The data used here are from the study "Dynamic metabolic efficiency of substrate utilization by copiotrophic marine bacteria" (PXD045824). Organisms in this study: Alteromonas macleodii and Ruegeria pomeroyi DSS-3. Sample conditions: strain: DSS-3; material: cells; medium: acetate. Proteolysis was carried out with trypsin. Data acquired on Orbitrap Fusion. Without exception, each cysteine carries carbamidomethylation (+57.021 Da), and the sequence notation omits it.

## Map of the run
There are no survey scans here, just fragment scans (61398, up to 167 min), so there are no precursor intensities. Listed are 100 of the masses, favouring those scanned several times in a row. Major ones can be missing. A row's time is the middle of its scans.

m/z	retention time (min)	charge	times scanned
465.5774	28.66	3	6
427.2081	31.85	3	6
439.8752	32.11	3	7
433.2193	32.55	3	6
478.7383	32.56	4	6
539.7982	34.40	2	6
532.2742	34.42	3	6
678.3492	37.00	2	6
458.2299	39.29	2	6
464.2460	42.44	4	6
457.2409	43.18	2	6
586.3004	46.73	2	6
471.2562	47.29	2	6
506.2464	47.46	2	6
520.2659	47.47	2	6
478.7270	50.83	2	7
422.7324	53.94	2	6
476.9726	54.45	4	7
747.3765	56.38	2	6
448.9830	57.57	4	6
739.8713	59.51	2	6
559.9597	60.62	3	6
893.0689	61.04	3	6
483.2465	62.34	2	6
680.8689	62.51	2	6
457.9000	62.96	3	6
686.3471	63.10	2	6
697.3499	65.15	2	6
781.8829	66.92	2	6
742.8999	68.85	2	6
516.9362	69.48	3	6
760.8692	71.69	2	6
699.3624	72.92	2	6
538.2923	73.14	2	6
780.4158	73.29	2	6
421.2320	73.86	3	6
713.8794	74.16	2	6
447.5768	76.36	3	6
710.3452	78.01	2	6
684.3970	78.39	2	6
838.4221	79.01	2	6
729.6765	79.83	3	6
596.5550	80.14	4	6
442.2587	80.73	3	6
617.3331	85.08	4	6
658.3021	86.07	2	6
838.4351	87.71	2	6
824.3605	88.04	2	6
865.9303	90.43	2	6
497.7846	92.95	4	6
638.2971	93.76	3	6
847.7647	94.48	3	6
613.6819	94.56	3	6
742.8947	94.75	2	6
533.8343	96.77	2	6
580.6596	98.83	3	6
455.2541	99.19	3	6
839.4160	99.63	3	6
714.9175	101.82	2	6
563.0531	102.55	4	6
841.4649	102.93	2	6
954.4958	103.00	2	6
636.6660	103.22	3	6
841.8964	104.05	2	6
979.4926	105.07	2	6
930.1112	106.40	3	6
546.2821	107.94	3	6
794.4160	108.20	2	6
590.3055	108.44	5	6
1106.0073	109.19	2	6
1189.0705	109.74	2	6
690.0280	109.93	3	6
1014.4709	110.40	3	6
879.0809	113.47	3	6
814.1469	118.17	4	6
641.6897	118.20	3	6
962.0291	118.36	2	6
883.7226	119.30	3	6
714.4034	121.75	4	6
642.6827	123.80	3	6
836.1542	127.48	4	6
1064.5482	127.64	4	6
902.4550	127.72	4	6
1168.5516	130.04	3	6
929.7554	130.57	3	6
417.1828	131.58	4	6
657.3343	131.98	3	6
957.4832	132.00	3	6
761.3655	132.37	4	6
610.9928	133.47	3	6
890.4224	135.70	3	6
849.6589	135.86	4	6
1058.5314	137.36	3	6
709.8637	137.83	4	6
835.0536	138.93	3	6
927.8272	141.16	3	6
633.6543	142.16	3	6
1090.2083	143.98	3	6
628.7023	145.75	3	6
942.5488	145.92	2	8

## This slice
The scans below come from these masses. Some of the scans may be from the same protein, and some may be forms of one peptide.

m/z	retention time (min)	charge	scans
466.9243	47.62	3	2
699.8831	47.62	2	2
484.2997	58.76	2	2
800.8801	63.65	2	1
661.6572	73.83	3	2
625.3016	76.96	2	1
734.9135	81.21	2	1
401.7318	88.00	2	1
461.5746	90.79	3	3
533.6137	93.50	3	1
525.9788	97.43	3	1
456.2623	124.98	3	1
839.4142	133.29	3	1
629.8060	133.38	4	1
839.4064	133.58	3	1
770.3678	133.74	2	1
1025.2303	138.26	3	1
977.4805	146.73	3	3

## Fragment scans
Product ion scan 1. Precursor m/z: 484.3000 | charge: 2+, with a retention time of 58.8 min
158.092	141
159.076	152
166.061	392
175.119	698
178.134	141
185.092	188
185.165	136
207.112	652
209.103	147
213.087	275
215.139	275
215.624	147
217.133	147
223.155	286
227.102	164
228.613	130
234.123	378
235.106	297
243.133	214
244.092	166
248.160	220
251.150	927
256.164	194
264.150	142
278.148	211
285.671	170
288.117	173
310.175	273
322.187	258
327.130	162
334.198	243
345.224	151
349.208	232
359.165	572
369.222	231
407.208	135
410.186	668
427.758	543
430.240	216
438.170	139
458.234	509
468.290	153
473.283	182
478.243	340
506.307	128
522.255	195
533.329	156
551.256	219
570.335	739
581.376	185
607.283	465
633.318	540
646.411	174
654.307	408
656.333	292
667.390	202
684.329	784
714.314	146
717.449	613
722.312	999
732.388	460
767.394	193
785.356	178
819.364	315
Peak identities: 248.160 y2 +TK | 349.208 y3 +T | 533.329 y5 +AL | 646.411 y6 +L | 717.449 y7 +A | 427.758 y8++ +H | 251.150 b2 +LH | 322.187 b3 +A | 506.307 b5 +LA | 223.155 a2
Matches:
1. LHALALTTK 99%
Another precursor seems to contribute: NADHLYAPPQAVR, charge 3, m/z 484.58; its peaks: 175.119 y1 | 345.224 y3 | 438.170 b4 | 473.283 y4 | 551.256 b5 | 570.335 y5 | 667.390 y6 | 714.314 b6 | 785.356 b7

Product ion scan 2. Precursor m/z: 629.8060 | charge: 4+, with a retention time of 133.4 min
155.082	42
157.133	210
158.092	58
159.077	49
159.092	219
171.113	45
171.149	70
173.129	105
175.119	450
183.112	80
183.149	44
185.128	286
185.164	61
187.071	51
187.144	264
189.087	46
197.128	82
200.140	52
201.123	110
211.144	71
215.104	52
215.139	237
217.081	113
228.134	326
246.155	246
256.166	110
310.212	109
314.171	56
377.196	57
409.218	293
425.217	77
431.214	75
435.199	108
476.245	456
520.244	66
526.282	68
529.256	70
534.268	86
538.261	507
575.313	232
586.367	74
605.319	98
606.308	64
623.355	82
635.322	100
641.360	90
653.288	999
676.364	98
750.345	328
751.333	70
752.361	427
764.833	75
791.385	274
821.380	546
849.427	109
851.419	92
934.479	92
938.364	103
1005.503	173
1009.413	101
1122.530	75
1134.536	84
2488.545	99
Peak identities: 175.119 y1 +R | 409.218 y3 +SF | 538.261 y4 +E | 653.288 y5 +D | 752.361 y6 +V | 851.419 y7 +V | 1122.530 y10 +AAE | 215.139 b2 +IT | 158.092 y1-NH3 | 520.244 y4-H2O | 197.128 b2-H2O | 310.212 b3-H2O | 526.282 b5-H2O | 187.144 a2 | 314.171 int VVD | 431.214 int TITD | 159.092 imm. W
Matches:
1. ITITDLAGDGNHWAAEVVDESFR 90%
Another precursor seems to contribute: IAAVTAGGIEALADTVMER, charge 3, m/z 630.00; its peaks: 185.128 b2 | 256.166 b3 | 435.199 y3 | 534.268 y4 | 641.360 b8 | 750.345 y6 | 821.380 y7 | 1005.503 y9 | 1134.536 y10

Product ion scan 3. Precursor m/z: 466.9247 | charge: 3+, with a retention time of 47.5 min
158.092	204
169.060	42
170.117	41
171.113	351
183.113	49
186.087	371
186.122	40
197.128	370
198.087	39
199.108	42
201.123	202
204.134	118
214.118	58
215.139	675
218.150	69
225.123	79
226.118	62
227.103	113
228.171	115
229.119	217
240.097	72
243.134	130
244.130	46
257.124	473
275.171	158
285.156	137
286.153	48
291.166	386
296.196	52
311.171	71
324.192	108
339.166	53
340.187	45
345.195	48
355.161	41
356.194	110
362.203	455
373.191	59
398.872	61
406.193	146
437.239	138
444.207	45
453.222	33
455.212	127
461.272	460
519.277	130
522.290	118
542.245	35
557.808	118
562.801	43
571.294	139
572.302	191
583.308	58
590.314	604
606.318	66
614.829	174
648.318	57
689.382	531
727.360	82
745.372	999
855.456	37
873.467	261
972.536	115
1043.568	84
Peak identities: 204.134 y2 +GK | 291.166 y3 +S | 406.193 y4 +D | 519.277 y5 +I | 648.318 y6 +E | 745.372 y7 +P | 373.191 y7++ | 873.467 y8 +K | 437.239 y8++ | 972.536 y9 +V | 1043.568 y10 +A | 522.290 y10++ | 557.808 y11++ +A | 614.829 y12++ +N | 171.113 b2 +AV | 285.156 b3 +N | 356.194 b4 +A | 186.122 y2-H2O | 727.360 y7-H2O | 855.456 y8-H2O | 606.318 y12-NH3++ | 339.166 b4-NH3 | 257.124 int NAA | 340.187 int PEI | 455.212 int PEID | 542.245 int PEIDS
Matches:
1. AVNAAVKPEIDSGK 99%
Another precursor seems to contribute: EIVEVSGAK, charge 2, m/z 466.26; its peaks: 218.150 y2 | 243.134 b2 | 275.171 y3 | 362.203 y4 | 461.272 y5 | 590.314 y6 | 689.382 y7

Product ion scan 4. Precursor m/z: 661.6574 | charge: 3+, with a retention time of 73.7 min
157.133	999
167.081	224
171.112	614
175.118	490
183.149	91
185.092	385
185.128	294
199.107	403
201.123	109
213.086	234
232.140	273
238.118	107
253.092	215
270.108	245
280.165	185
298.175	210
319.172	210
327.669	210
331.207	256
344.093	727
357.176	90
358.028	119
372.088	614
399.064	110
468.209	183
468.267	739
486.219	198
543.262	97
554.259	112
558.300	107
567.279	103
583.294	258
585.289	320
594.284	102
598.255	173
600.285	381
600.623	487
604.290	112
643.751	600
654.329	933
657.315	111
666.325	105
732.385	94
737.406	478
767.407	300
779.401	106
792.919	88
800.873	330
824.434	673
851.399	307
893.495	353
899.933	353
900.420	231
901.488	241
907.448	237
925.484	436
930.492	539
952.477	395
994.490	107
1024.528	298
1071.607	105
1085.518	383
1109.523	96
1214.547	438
Peak identities: 175.118 y1 +R | 232.140 y2 +G | 331.207 y3 +V | 468.267 y4 +H | 583.294 y5 +D | 654.329 y6 +A | 327.669 y6++ | 767.407 y7 +I | 824.434 y8 +G | 925.484 y9 +T | 1085.518 y10 +C | 543.262 y10++ | 1214.547 y11 +E | 657.315 y12++ +V | 800.873 y15++ +GTE | 851.399 y16++ +T | 899.933 y17++ +P | 600.285 y17+++ | 185.128 b2 +AI | 157.133 a2 | 171.112 int GI | 199.107 int PT | 253.092 int DH | 357.176 int PTGT | 486.219 int PTGTE | 585.289 int PTGTEV | 600.623 y17+++ iso1
Matches:
1. AIPTGTEVECTGIADHVGR 99%

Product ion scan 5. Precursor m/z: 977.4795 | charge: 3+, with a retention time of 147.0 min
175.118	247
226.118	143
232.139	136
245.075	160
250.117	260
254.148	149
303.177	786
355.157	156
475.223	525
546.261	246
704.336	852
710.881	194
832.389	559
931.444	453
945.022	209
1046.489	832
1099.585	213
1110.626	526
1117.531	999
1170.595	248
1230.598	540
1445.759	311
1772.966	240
Peak identities: 175.118 y1 +R | 232.139 y2 +G | 303.177 y3 +A | 475.223 y5 +GD | 546.261 y6 +A | 704.336 y8 +SA | 832.389 y9 +Q | 931.444 y10 +V | 1046.489 y11 +D | 1117.531 y12 +A | 1230.598 y13 +L | 1099.585 b10 | 1170.595 b11 +A | 226.118 int PQ | 355.157 int PQE
Matches:
1. GIYPQENVVVAEAGCILADVQSAAGDAGR 90%

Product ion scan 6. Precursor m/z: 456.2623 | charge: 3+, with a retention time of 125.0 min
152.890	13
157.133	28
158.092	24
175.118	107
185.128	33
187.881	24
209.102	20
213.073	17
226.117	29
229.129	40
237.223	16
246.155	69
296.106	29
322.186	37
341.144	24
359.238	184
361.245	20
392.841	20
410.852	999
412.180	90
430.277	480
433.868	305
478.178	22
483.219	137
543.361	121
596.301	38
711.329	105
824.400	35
Peak identities: 175.118 y1 +R | 246.155 y2 +A | 359.238 y3 +L | 430.277 y4 +A | 543.361 y5 +L | 341.144 b3 +DPQ | 412.180 b4 +A | 483.219 b5 +A | 596.301 b6 +L | 711.329 b7 +D | 158.092 y1-NH3 | 229.129 y2-NH3 | 157.133 int AL-CO | 185.128 int AL | 226.117 int PQ
Matches:
1. DPQAALDLLALAR 90%
2. DPQAALDILALAR 10%
Leucine and isoleucine cannot be told apart here.

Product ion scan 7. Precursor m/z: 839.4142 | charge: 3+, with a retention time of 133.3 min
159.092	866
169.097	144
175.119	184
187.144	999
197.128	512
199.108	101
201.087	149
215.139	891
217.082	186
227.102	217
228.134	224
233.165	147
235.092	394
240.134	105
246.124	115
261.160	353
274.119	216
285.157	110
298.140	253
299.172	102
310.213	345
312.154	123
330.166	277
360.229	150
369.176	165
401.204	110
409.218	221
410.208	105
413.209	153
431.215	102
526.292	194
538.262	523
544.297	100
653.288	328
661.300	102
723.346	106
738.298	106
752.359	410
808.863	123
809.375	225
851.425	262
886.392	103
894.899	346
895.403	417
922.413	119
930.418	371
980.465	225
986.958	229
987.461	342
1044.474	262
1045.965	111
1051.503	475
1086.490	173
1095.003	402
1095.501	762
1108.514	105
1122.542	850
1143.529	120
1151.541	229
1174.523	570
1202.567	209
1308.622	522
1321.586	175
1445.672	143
Same neutral mass as scan 2, in a different charge state and at about the same time. Shared peaks include scan 2's b2, y1, y3, y4, y5, y6, y7 and y10.
Peak identities: 175.119 y1 +R | 409.218 y3 +SF | 538.262 y4 +E | 653.288 y5 +D | 752.359 y6 +V | 851.425 y7 +V | 980.465 y8 +E | 1051.503 y9 +A | 1122.542 y10 +A | 1308.622 y11 +W | 1445.672 y12 +H | 723.346 y12++ | 894.899 y16++ | 930.418 y17++ +A | 986.958 y18++ +L | 1044.474 y19++ +D | 1095.003 y20++ +T | 1151.541 y21++ +I | 215.139 b2 +IT | 544.297 b5 +ITD | 886.392 y16-NH3++ | 1086.490 y20-NH3++ | 197.128 b2-H2O | 310.213 b3-H2O | 526.292 b5-H2O | 187.144 a2 | 201.087 int AE | 217.082 int TD | 312.154 int ITD-H2O | 330.166 int ITD | 401.204 int TDLA | 431.215 int TITD | 159.092 imm. W | 895.403 y16++ iso1 | 987.461 y18++ iso1 | 1095.501 y20++ iso1
Matches:
1. ITITDLAGDGNHWAAEVVDESFR 90%

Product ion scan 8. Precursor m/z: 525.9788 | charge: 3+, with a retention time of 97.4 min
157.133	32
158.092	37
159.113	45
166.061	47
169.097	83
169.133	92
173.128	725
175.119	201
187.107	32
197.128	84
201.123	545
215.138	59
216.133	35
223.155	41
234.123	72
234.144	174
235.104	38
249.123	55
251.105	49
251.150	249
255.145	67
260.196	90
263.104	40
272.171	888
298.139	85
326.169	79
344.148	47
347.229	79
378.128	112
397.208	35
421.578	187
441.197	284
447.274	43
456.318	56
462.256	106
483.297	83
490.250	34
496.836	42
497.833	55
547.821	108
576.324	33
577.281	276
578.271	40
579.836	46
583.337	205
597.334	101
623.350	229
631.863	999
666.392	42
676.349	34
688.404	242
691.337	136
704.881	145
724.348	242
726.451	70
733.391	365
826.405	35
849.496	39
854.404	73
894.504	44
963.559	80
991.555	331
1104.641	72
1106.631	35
Peak identities: 175.119 y1 +R | 272.171 y2 +P | 597.334 y5 +PVE | 483.297 y8++ +VLR | 547.821 y9++ +E | 583.337 y10++ +A | 631.863 y11++ +P | 421.578 y11+++ | 688.404 y12++ +L | 201.123 b2 +SL | 158.092 y1-NH3 | 255.145 y2-NH3 | 849.496 y7-NH3 | 623.350 y11-NH3++ | 173.128 a2 | 169.097 int PA | 169.133 int PV-CO | 197.128 int PV | 298.139 int PAE | 326.169 int PVE | 397.208 int PAEV | 666.392 int PAEVLR
Matches:
1. SLLPAEVLRPVEPR 99%
Another precursor seems to contribute: LHPVEDYFDDLSK, charge 3, m/z 526.59; its peaks: 234.144 y2 | 251.150 b2 | 347.229 y3 | 447.274 b4 | 462.256 y4 | 577.281 y5 | 691.337 b6 | 724.348 y6 | 854.404 b7

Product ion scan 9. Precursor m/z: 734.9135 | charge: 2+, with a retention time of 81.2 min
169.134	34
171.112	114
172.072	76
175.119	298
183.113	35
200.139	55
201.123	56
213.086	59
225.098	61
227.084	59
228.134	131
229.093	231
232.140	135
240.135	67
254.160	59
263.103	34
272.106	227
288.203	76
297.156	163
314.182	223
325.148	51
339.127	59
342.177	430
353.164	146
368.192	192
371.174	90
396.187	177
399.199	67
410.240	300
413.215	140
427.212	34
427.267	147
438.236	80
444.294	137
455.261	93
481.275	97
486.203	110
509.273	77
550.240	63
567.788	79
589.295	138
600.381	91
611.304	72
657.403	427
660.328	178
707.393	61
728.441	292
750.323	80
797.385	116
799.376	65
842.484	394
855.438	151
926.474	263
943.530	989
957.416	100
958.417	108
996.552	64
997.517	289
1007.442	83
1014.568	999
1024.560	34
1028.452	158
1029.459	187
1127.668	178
Peak identities: 175.119 y1 +R | 288.203 y2 +L | 444.294 y4 +GV | 600.381 y6 +GV | 657.403 y7 +G | 728.441 y8 +A | 842.484 y9 +N | 943.530 y10 +T | 1014.568 y11 +A | 171.112 b2 +IG | 228.134 b3 +G | 342.177 b4 +N | 455.261 b5 +L | 926.474 b11 | 427.267 y4-NH3 | 996.552 y11-H2O | 325.148 b4-NH3 | 438.236 b5-NH3 | 509.273 b6-NH3 | 200.139 a3 | 314.182 a4 | 172.072 int GN | 229.093 int GGN
Matches:
1. IGGNLATNAGGVGVLR 99%

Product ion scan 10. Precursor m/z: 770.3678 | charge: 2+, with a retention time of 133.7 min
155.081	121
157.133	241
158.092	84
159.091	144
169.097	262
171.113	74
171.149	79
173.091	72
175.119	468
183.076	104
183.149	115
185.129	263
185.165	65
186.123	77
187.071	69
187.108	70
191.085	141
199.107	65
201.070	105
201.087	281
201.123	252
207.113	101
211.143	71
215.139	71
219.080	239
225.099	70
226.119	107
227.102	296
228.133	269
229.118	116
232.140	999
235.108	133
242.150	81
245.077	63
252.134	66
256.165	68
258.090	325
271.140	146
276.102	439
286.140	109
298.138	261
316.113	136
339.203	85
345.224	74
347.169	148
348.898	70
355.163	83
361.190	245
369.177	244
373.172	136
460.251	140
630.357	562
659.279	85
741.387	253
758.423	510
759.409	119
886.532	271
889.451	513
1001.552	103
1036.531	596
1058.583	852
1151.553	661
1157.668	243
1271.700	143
Peak identities: 175.119 y1 +R | 232.140 y2 +G | 347.169 y3 +D | 460.251 y4 +L | 630.357 y6 +GI | 758.423 y7 +Q | 889.451 y8 +M | 1036.531 y9 +F | 1151.553 y10 +D | 219.080 b2 +MS | 276.102 b3 +G | 158.092 y1-NH3 | 741.387 y7-NH3 | 201.070 b2-H2O | 258.090 b3-H2O | 191.085 a2 | 171.113 int GL | 201.123 int LD-CO | 229.118 int LD | 286.140 int GLD | 373.172 int SGLD
Matches:
1. MSGLDFMQGILDGR 99%

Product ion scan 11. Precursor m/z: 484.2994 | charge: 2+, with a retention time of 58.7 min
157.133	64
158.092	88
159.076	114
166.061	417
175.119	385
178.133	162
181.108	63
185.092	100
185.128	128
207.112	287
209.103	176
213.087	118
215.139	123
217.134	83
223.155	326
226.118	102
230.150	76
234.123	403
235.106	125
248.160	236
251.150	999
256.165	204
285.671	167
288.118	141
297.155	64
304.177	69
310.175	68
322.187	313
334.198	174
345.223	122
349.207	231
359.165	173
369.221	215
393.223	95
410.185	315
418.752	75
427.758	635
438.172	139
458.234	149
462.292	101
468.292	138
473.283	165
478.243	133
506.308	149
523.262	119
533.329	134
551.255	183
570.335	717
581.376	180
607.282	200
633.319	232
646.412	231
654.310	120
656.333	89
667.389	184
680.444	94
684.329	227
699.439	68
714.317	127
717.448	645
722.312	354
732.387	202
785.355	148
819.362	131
Same precursor as scan 1 and at about the same time. The peaks in common include scan 1's b3, b5, y2, y3, y5, y6, y7 and y8++.
Peak identities: 248.160 y2 +TK | 349.207 y3 +T | 462.292 y4 +L | 533.329 y5 +A | 646.412 y6 +L | 717.448 y7 +A | 427.758 y8++ +H | 251.150 b2 +LH | 322.187 b3 +A | 506.308 b5 +LA | 230.150 y2-H2O | 699.439 y7-H2O | 418.752 y8-H2O++ | 304.177 b3-H2O | 223.155 a2 | 256.165 int ALA | 393.223 int HALA
Matches:
1. LHALALTTK 99%
Another precursor seems to contribute: NADHLYAPPQAVR, charge 3, m/z 484.58; its peaks: 175.119 y1 | 345.223 y3 | 438.172 b4 | 473.283 y4 | 551.255 b5 | 570.335 y5 | 667.389 y6 | 714.317 b6 | 785.355 b7

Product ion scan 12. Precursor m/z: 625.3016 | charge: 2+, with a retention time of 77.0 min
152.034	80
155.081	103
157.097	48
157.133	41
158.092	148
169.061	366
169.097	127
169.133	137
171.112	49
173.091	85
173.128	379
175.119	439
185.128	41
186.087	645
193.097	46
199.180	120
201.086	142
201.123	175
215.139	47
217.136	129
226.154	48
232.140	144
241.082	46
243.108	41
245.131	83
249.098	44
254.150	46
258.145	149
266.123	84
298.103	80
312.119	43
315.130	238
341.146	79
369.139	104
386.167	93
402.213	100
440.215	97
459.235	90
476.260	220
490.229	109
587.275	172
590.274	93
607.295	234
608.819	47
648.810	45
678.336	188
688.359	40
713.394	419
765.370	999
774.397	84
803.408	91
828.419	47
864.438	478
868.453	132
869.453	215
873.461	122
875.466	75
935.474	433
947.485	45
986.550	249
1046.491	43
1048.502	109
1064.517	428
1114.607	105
Peak identities: 175.119 y1 +R | 476.260 y4 +GPF | 607.295 y5 +M | 678.336 y6 +A | 765.370 y7 +S | 864.438 y8 +V | 935.474 y9 +A | 1064.517 y10 +E | 186.087 b2 +GQ | 315.130 b3 +E | 386.167 b4 +A | 402.213 y3-NH3 | 459.235 y4-NH3 | 590.274 y5-NH3 | 169.061 b2-NH3 | 298.103 b3-NH3 | 369.139 b4-NH3 | 158.092 a2 | 155.081 int GP | 171.112 int AV | 173.091 int EA-CO | 201.086 int EA | 258.145 int AVS
Matches:
1. GQEAVSAMGPFR 99%

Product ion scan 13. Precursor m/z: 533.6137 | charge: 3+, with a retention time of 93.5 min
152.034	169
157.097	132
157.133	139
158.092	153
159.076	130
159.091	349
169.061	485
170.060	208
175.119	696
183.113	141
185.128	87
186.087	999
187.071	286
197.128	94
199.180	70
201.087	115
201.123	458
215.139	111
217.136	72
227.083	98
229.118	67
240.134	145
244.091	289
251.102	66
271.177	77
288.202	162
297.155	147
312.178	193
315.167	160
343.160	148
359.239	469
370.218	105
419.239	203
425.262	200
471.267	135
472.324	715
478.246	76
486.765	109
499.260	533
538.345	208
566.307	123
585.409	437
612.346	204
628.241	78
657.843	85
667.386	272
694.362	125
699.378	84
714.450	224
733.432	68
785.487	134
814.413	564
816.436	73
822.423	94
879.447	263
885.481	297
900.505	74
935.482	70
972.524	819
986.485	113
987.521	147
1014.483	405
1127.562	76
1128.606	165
Peak identities: 175.119 y1 +R | 312.178 y2 +H | 425.262 y3 +I | 538.345 y4 +L | 667.386 y5 +E | 972.524 y8 +SAF | 486.765 y8++ | 1128.606 y10 +GV | 657.843 y12++ +GE | 186.087 b2 +GQ | 169.061 b2-NH3 | 158.092 a2 | 244.091 int GEG | 315.167 int GVSA | 343.160 int VGEG
Matches:
1. GQVGEGVSAFELIHR 99%
Another precursor seems to contribute: RVNELSDAEILAIR, charge 3, m/z 533.63; its peaks: 288.202 y2 | 359.239 y3 | 370.218 b3 | 472.324 y4 | 499.260 b4 | 585.409 y5 | 612.346 b5 | 699.378 b6 | 714.450 y6 | 785.487 y7 | 1014.483 b9 | 1127.562 b10

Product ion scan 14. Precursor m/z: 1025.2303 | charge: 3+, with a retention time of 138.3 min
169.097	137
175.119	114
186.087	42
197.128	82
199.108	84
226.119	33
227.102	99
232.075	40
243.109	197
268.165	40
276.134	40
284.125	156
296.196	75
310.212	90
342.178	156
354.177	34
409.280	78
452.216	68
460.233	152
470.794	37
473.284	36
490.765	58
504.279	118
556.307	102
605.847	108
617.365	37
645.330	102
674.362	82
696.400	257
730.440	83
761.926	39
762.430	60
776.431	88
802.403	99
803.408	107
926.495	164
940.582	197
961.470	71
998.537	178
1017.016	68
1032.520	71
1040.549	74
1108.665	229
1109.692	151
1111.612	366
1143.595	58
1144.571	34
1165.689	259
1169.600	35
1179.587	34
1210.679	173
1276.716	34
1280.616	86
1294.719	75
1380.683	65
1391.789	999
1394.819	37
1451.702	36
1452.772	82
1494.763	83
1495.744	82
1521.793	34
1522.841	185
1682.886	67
Peak identities: 175.119 y1 +R | 504.279 y4 +SLE | 617.365 y5 +I | 730.440 y6 +L | 940.582 y8 +PL | 470.794 y8++ | 1108.665 y10 +PA | 1165.689 y11 +G | 1294.719 y12 +E | 1391.789 y13 +P | 696.400 y13++ | 1522.841 y14 +M | 761.926 y14++ | 197.128 b2 +VP | 296.196 b3 +V | 409.280 b4 +L | 998.537 b11 | 1111.612 b12 +L | 1210.679 b13 +V | 1452.772 b16 +GGQ | 1682.886 b18 +VM | 1276.716 y12-H2O | 169.097 int PA | 186.087 int GQ | 199.108 int PE-CO | 226.119 int GPA | 227.102 int PE | 243.109 int GGQ | 284.125 int PEG | 310.212 int PVL | 342.178 int VGGQ | 452.216 int PEGPA | 762.430 y14++ iso1
Matches:
1. VPVLPYGGGTGLVGGQVMPEGPAPLLISLER 98%

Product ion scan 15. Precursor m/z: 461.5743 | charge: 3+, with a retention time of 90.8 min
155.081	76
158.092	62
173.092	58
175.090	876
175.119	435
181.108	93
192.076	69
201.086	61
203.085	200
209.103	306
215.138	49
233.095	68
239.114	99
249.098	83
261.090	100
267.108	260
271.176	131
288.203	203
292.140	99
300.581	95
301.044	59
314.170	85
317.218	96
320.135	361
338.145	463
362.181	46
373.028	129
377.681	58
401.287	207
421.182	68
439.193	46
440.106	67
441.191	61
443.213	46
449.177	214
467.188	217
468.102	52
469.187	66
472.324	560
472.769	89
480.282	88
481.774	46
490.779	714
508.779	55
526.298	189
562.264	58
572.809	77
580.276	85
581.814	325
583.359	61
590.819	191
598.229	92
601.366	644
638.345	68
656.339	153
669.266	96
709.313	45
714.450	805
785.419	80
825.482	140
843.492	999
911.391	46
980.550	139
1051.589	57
Peak identities: 175.119 y1 +R | 288.203 y2 +I | 401.287 y3 +L | 472.324 y4 +A | 601.366 y5 +E | 714.450 y6 +I | 843.492 y7 +E | 980.550 y8 +H | 490.779 y8++ | 1051.589 y9 +A | 526.298 y9++ | 590.819 y10++ +E | 656.339 y11++ +M | 203.085 b2 +AM | 669.266 b6 | 911.391 b8 +IE | 158.092 y1-NH3 | 271.176 y2-NH3 | 583.359 y5-H2O | 825.482 y7-H2O | 481.774 y8-H2O++ | 581.814 y10-H2O++ | 175.090 a2 | 173.092 int EA-CO | 181.108 int AH-CO | 201.086 int EA | 209.103 int AH | 233.095 int ME-CO | 239.114 int HE-CO | 249.098 int HE-H2O | 261.090 int ME | 267.108 int HE | 314.170 int IEA | 320.135 int EAH-H2O | 338.145 int EAH | 443.213 int EIEA | 467.188 int EAHE | 469.187 int MEAH
Matches:
1. AMEAHEIEALIR 99%

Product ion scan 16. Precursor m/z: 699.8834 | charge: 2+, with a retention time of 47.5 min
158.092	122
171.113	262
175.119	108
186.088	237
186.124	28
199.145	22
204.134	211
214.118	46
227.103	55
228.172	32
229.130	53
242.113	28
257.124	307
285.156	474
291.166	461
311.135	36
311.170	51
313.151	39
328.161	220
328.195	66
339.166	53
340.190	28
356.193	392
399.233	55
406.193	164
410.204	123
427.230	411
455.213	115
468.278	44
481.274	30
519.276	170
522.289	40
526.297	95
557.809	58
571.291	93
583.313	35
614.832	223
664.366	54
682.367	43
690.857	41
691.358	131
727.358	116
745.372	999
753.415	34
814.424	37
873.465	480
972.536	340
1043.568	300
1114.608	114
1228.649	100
The same neutral mass as scan 3, in a different charge state and at about the same time. The peaks in common include that scan's y5, y7, y8, y9, y10, y10++, y11++ and y12++.
Peak identities: 204.134 y2 +GK | 291.166 y3 +S | 406.193 y4 +D | 519.276 y5 +I | 745.372 y7 +PE | 873.465 y8 +K | 972.536 y9 +V | 1043.568 y10 +A | 522.289 y10++ | 1114.608 y11 +A | 557.809 y11++ | 1228.649 y12 +N | 614.832 y12++ | 664.366 y13++ +V | 171.113 b2 +AV | 285.156 b3 +N | 356.193 b4 +A | 427.230 b5 +A | 526.297 b6 +V | 186.124 y2-H2O | 727.358 y7-H2O | 339.166 b4-NH3 | 410.204 b5-NH3 | 328.195 a4 | 399.233 a5 | 158.092 int NA-CO | 186.088 int NA | 214.118 int VN | 227.103 int PE | 228.172 int VK | 257.124 int NAA | 455.213 int PEID | 468.278 int KPEI
Matches:
1. AVNAAVKPEIDSGK 99%

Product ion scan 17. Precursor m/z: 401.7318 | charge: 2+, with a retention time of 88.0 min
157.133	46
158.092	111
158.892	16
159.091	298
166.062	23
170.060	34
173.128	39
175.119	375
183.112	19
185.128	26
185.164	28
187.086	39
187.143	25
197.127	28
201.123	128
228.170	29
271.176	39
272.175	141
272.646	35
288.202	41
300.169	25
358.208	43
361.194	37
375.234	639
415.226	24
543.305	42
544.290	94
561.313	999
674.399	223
Peak identities: 175.119 y1 +R | 288.202 y2 +L | 375.234 y3 +S | 561.313 y4 +W | 674.399 y5 +L | 158.092 y1-NH3 | 271.176 y2-NH3 | 358.208 y3-NH3 | 543.305 y4-H2O | 544.290 y4-NH3 | 272.646 y4-NH3++ | 157.133 int AL-CO | 173.128 int SL-CO | 183.112 int SL-H2O | 185.128 int AL | 201.123 int SL | 272.175 int LW-CO | 300.169 int LW | 159.091 imm. W
Matches:
1. GALWSLR 99%

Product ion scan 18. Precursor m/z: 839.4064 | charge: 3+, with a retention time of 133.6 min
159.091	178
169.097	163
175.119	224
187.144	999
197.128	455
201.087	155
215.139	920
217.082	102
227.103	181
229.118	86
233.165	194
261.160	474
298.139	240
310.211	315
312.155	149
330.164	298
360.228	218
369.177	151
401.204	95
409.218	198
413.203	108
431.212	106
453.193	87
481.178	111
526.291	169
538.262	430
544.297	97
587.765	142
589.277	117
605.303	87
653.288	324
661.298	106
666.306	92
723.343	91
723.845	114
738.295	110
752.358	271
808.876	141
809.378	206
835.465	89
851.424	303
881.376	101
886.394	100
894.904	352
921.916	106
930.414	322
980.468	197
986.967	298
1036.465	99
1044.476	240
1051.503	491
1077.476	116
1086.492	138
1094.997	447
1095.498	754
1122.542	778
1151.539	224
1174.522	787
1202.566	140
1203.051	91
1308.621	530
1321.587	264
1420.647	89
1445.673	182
Same neutral mass as scan 2, in a different charge state and at about the same time. Shared peaks include scan 2's b2, y1, y3, y4, y5, y6, y7 and y10.
Peak identities: 175.119 y1 +R | 409.218 y3 +SF | 538.262 y4 +E | 653.288 y5 +D | 752.358 y6 +V | 851.424 y7 +V | 980.468 y8 +E | 1051.503 y9 +A | 1122.542 y10 +A | 1308.621 y11 +W | 1445.673 y12 +H | 723.343 y12++ | 808.876 y14++ +GN | 894.904 y16++ +GD | 930.414 y17++ +A | 986.967 y18++ +L | 1044.476 y19++ +D | 1094.997 y20++ +T | 1151.539 y21++ +I | 215.139 b2 +IT | 544.297 b5 +ITD | 886.394 y16-NH3++ | 1086.492 y20-NH3++ | 197.128 b2-H2O | 310.211 b3-H2O | 526.291 b5-H2O | 187.144 a2 | 201.087 int AE | 217.082 int TD | 229.118 int DL | 312.155 int ITD-H2O | 330.164 int ITD | 401.204 int TDLA | 431.212 int TITD | 159.091 imm. W | 723.845 y12++ iso1 | 809.378 y14++ iso1 | 1095.498 y20++ iso1
Matches:
1. ITITDLAGDGNHWAAEVVDESFR 99%

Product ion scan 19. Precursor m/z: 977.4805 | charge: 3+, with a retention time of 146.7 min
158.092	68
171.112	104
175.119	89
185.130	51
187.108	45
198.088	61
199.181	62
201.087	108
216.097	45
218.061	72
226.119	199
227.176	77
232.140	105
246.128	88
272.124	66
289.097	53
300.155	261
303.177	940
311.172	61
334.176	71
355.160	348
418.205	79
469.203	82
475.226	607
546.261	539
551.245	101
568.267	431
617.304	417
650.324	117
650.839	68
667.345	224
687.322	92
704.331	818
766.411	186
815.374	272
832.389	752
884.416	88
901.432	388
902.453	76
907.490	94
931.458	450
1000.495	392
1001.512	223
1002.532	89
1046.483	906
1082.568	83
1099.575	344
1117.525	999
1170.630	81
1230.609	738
Same precursor as scan 5 and at about the same time. The peaks in common include that scan's y5, y6, y8, y9, y10, y11, y12 and y13.
Peak identities: 175.119 y1 +R | 232.140 y2 +G | 303.177 y3 +A | 418.205 y4 +D | 475.226 y5 +G | 546.261 y6 +A | 617.304 y7 +A | 704.331 y8 +S | 832.389 y9 +Q | 931.458 y10 +V | 1046.483 y11 +D | 1117.525 y12 +A | 1230.609 y13 +L | 171.112 b2 +GI | 334.176 b3 +Y | 901.432 b8 | 1000.495 b9 +V | 1099.575 b10 +V | 1170.630 b11 +A | 158.092 y1-NH3 | 815.374 y9-NH3 | 884.416 b8-NH3 | 185.130 int LA | 198.088 int QS-H2O | 199.181 int IL-CO | 201.087 int AE | 216.097 int QS | 218.061 int GC | 226.119 int PQ | 227.176 int IL | 272.124 int AEA | 289.097 int AGC | 300.155 int VAE | 355.160 int PQE | 469.203 int PQEN
Matches:
1. GIYPQENVVVAEAGCILADVQSAAGDAGR 99%

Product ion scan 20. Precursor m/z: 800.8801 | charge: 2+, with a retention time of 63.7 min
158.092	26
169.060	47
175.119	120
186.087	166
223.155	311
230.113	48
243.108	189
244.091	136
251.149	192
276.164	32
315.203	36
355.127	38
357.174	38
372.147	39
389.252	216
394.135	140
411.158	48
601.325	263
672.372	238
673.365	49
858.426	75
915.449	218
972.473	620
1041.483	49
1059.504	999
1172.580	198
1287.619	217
Peak identities: 175.119 y1 +R | 276.164 y2 +T | 389.252 y3 +L | 601.325 y5 +PD | 672.372 y6 +A | 858.426 y8 +GE | 915.449 y9 +G | 972.473 y10 +G | 1059.504 y11 +S | 1172.580 y12 +L | 1287.619 y13 +D | 186.087 b2 +GQ | 243.108 b3 +G | 1041.483 y11-H2O | 169.060 b2-NH3 | 411.158 b5-H2O | 158.092 a2 | 244.091 int GAD | 357.174 int GADL
Matches:
1. GQGADLSGGGEAPDLTR 99%

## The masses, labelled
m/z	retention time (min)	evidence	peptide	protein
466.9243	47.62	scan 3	AVNAAVKPEIDSGK	BolA family protein (Q5LS99)
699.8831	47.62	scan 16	AVNAAVKPEIDSGK	BolA family protein (Q5LS99)
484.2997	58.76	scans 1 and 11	LHALALTTK	BolA family protein (Q5LS99)
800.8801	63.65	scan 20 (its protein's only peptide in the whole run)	GQGADLSGGGEAPDLTR	Cytochrome c family protein (Q5LUC7) (rests on one peptide)
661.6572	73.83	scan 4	AIPTGTEVECTGIADHVGR	Thioesterase family protein (Q5LP35)
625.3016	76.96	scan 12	GQEAVSAMGPFR	Oxidoreductase, FAD-binding protein (Q5LNY6)
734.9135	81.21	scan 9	IGGNLATNAGGVGVLR	Oxidoreductase, FAD-binding protein (Q5LNY6)
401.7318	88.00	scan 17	GALWSLR	Oxidoreductase, FAD-binding protein (Q5LNY6)
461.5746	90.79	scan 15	AMEAHEIEALIR	BolA family protein (Q5LS99)
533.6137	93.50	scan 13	GQVGEGVSAFELIHR	Oxidoreductase, FAD-binding protein (Q5LNY6)
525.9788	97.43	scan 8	SLLPAEVLRPVEPR	Oxidoreductase, FAD-binding protein (Q5LNY6)
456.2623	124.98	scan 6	DPQAALDLLALAR	Oxidoreductase, FAD-binding protein (Q5LNY6)
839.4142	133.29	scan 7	ITITDLAGDGNHWAAEVVDESFR	BolA family protein (Q5LS99)
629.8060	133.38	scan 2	ITITDLAGDGNHWAAEVVDESFR	BolA family protein (Q5LS99)
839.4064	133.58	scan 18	ITITDLAGDGNHWAAEVVDESFR	BolA family protein (Q5LS99)
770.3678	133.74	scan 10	MSGLDFMQGILDGR	Thioesterase family protein (Q5LP35)
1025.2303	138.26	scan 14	VPVLPYGGGTGLVGGQVMPEGPAPLLISLER	Oxidoreductase, FAD-binding protein (Q5LNY6)
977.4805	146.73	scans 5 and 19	GIYPQENVVVAEAGCILADVQSAAGDAGR	Oxidoreductase, FAD-binding protein (Q5LNY6)

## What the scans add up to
- Scans 1, 2, 3, 7, 11, 15, 16 and 18: 4 peptides of BolA family protein (SPO1869, Q5LS99). These scans cover residues 2-13, 21-43 and 53-75 of its 78 residues.
- Scans 4 and 10: 2 peptides of Thioesterase family protein (SPO3017, Q5LP35). These scans cover residues 19-32 and 110-128 of its 161 residues.
- Scans 5, 6, 8, 9, 12, 13, 14, 17 and 19: 8 peptides of Oxidoreductase, FAD-binding protein (SPO3067, Q5LNY6). These scans cover residues 16-29, 66-96, 102-130, 144-159, 232-259, 326-332 and 364-375 of its 470 residues.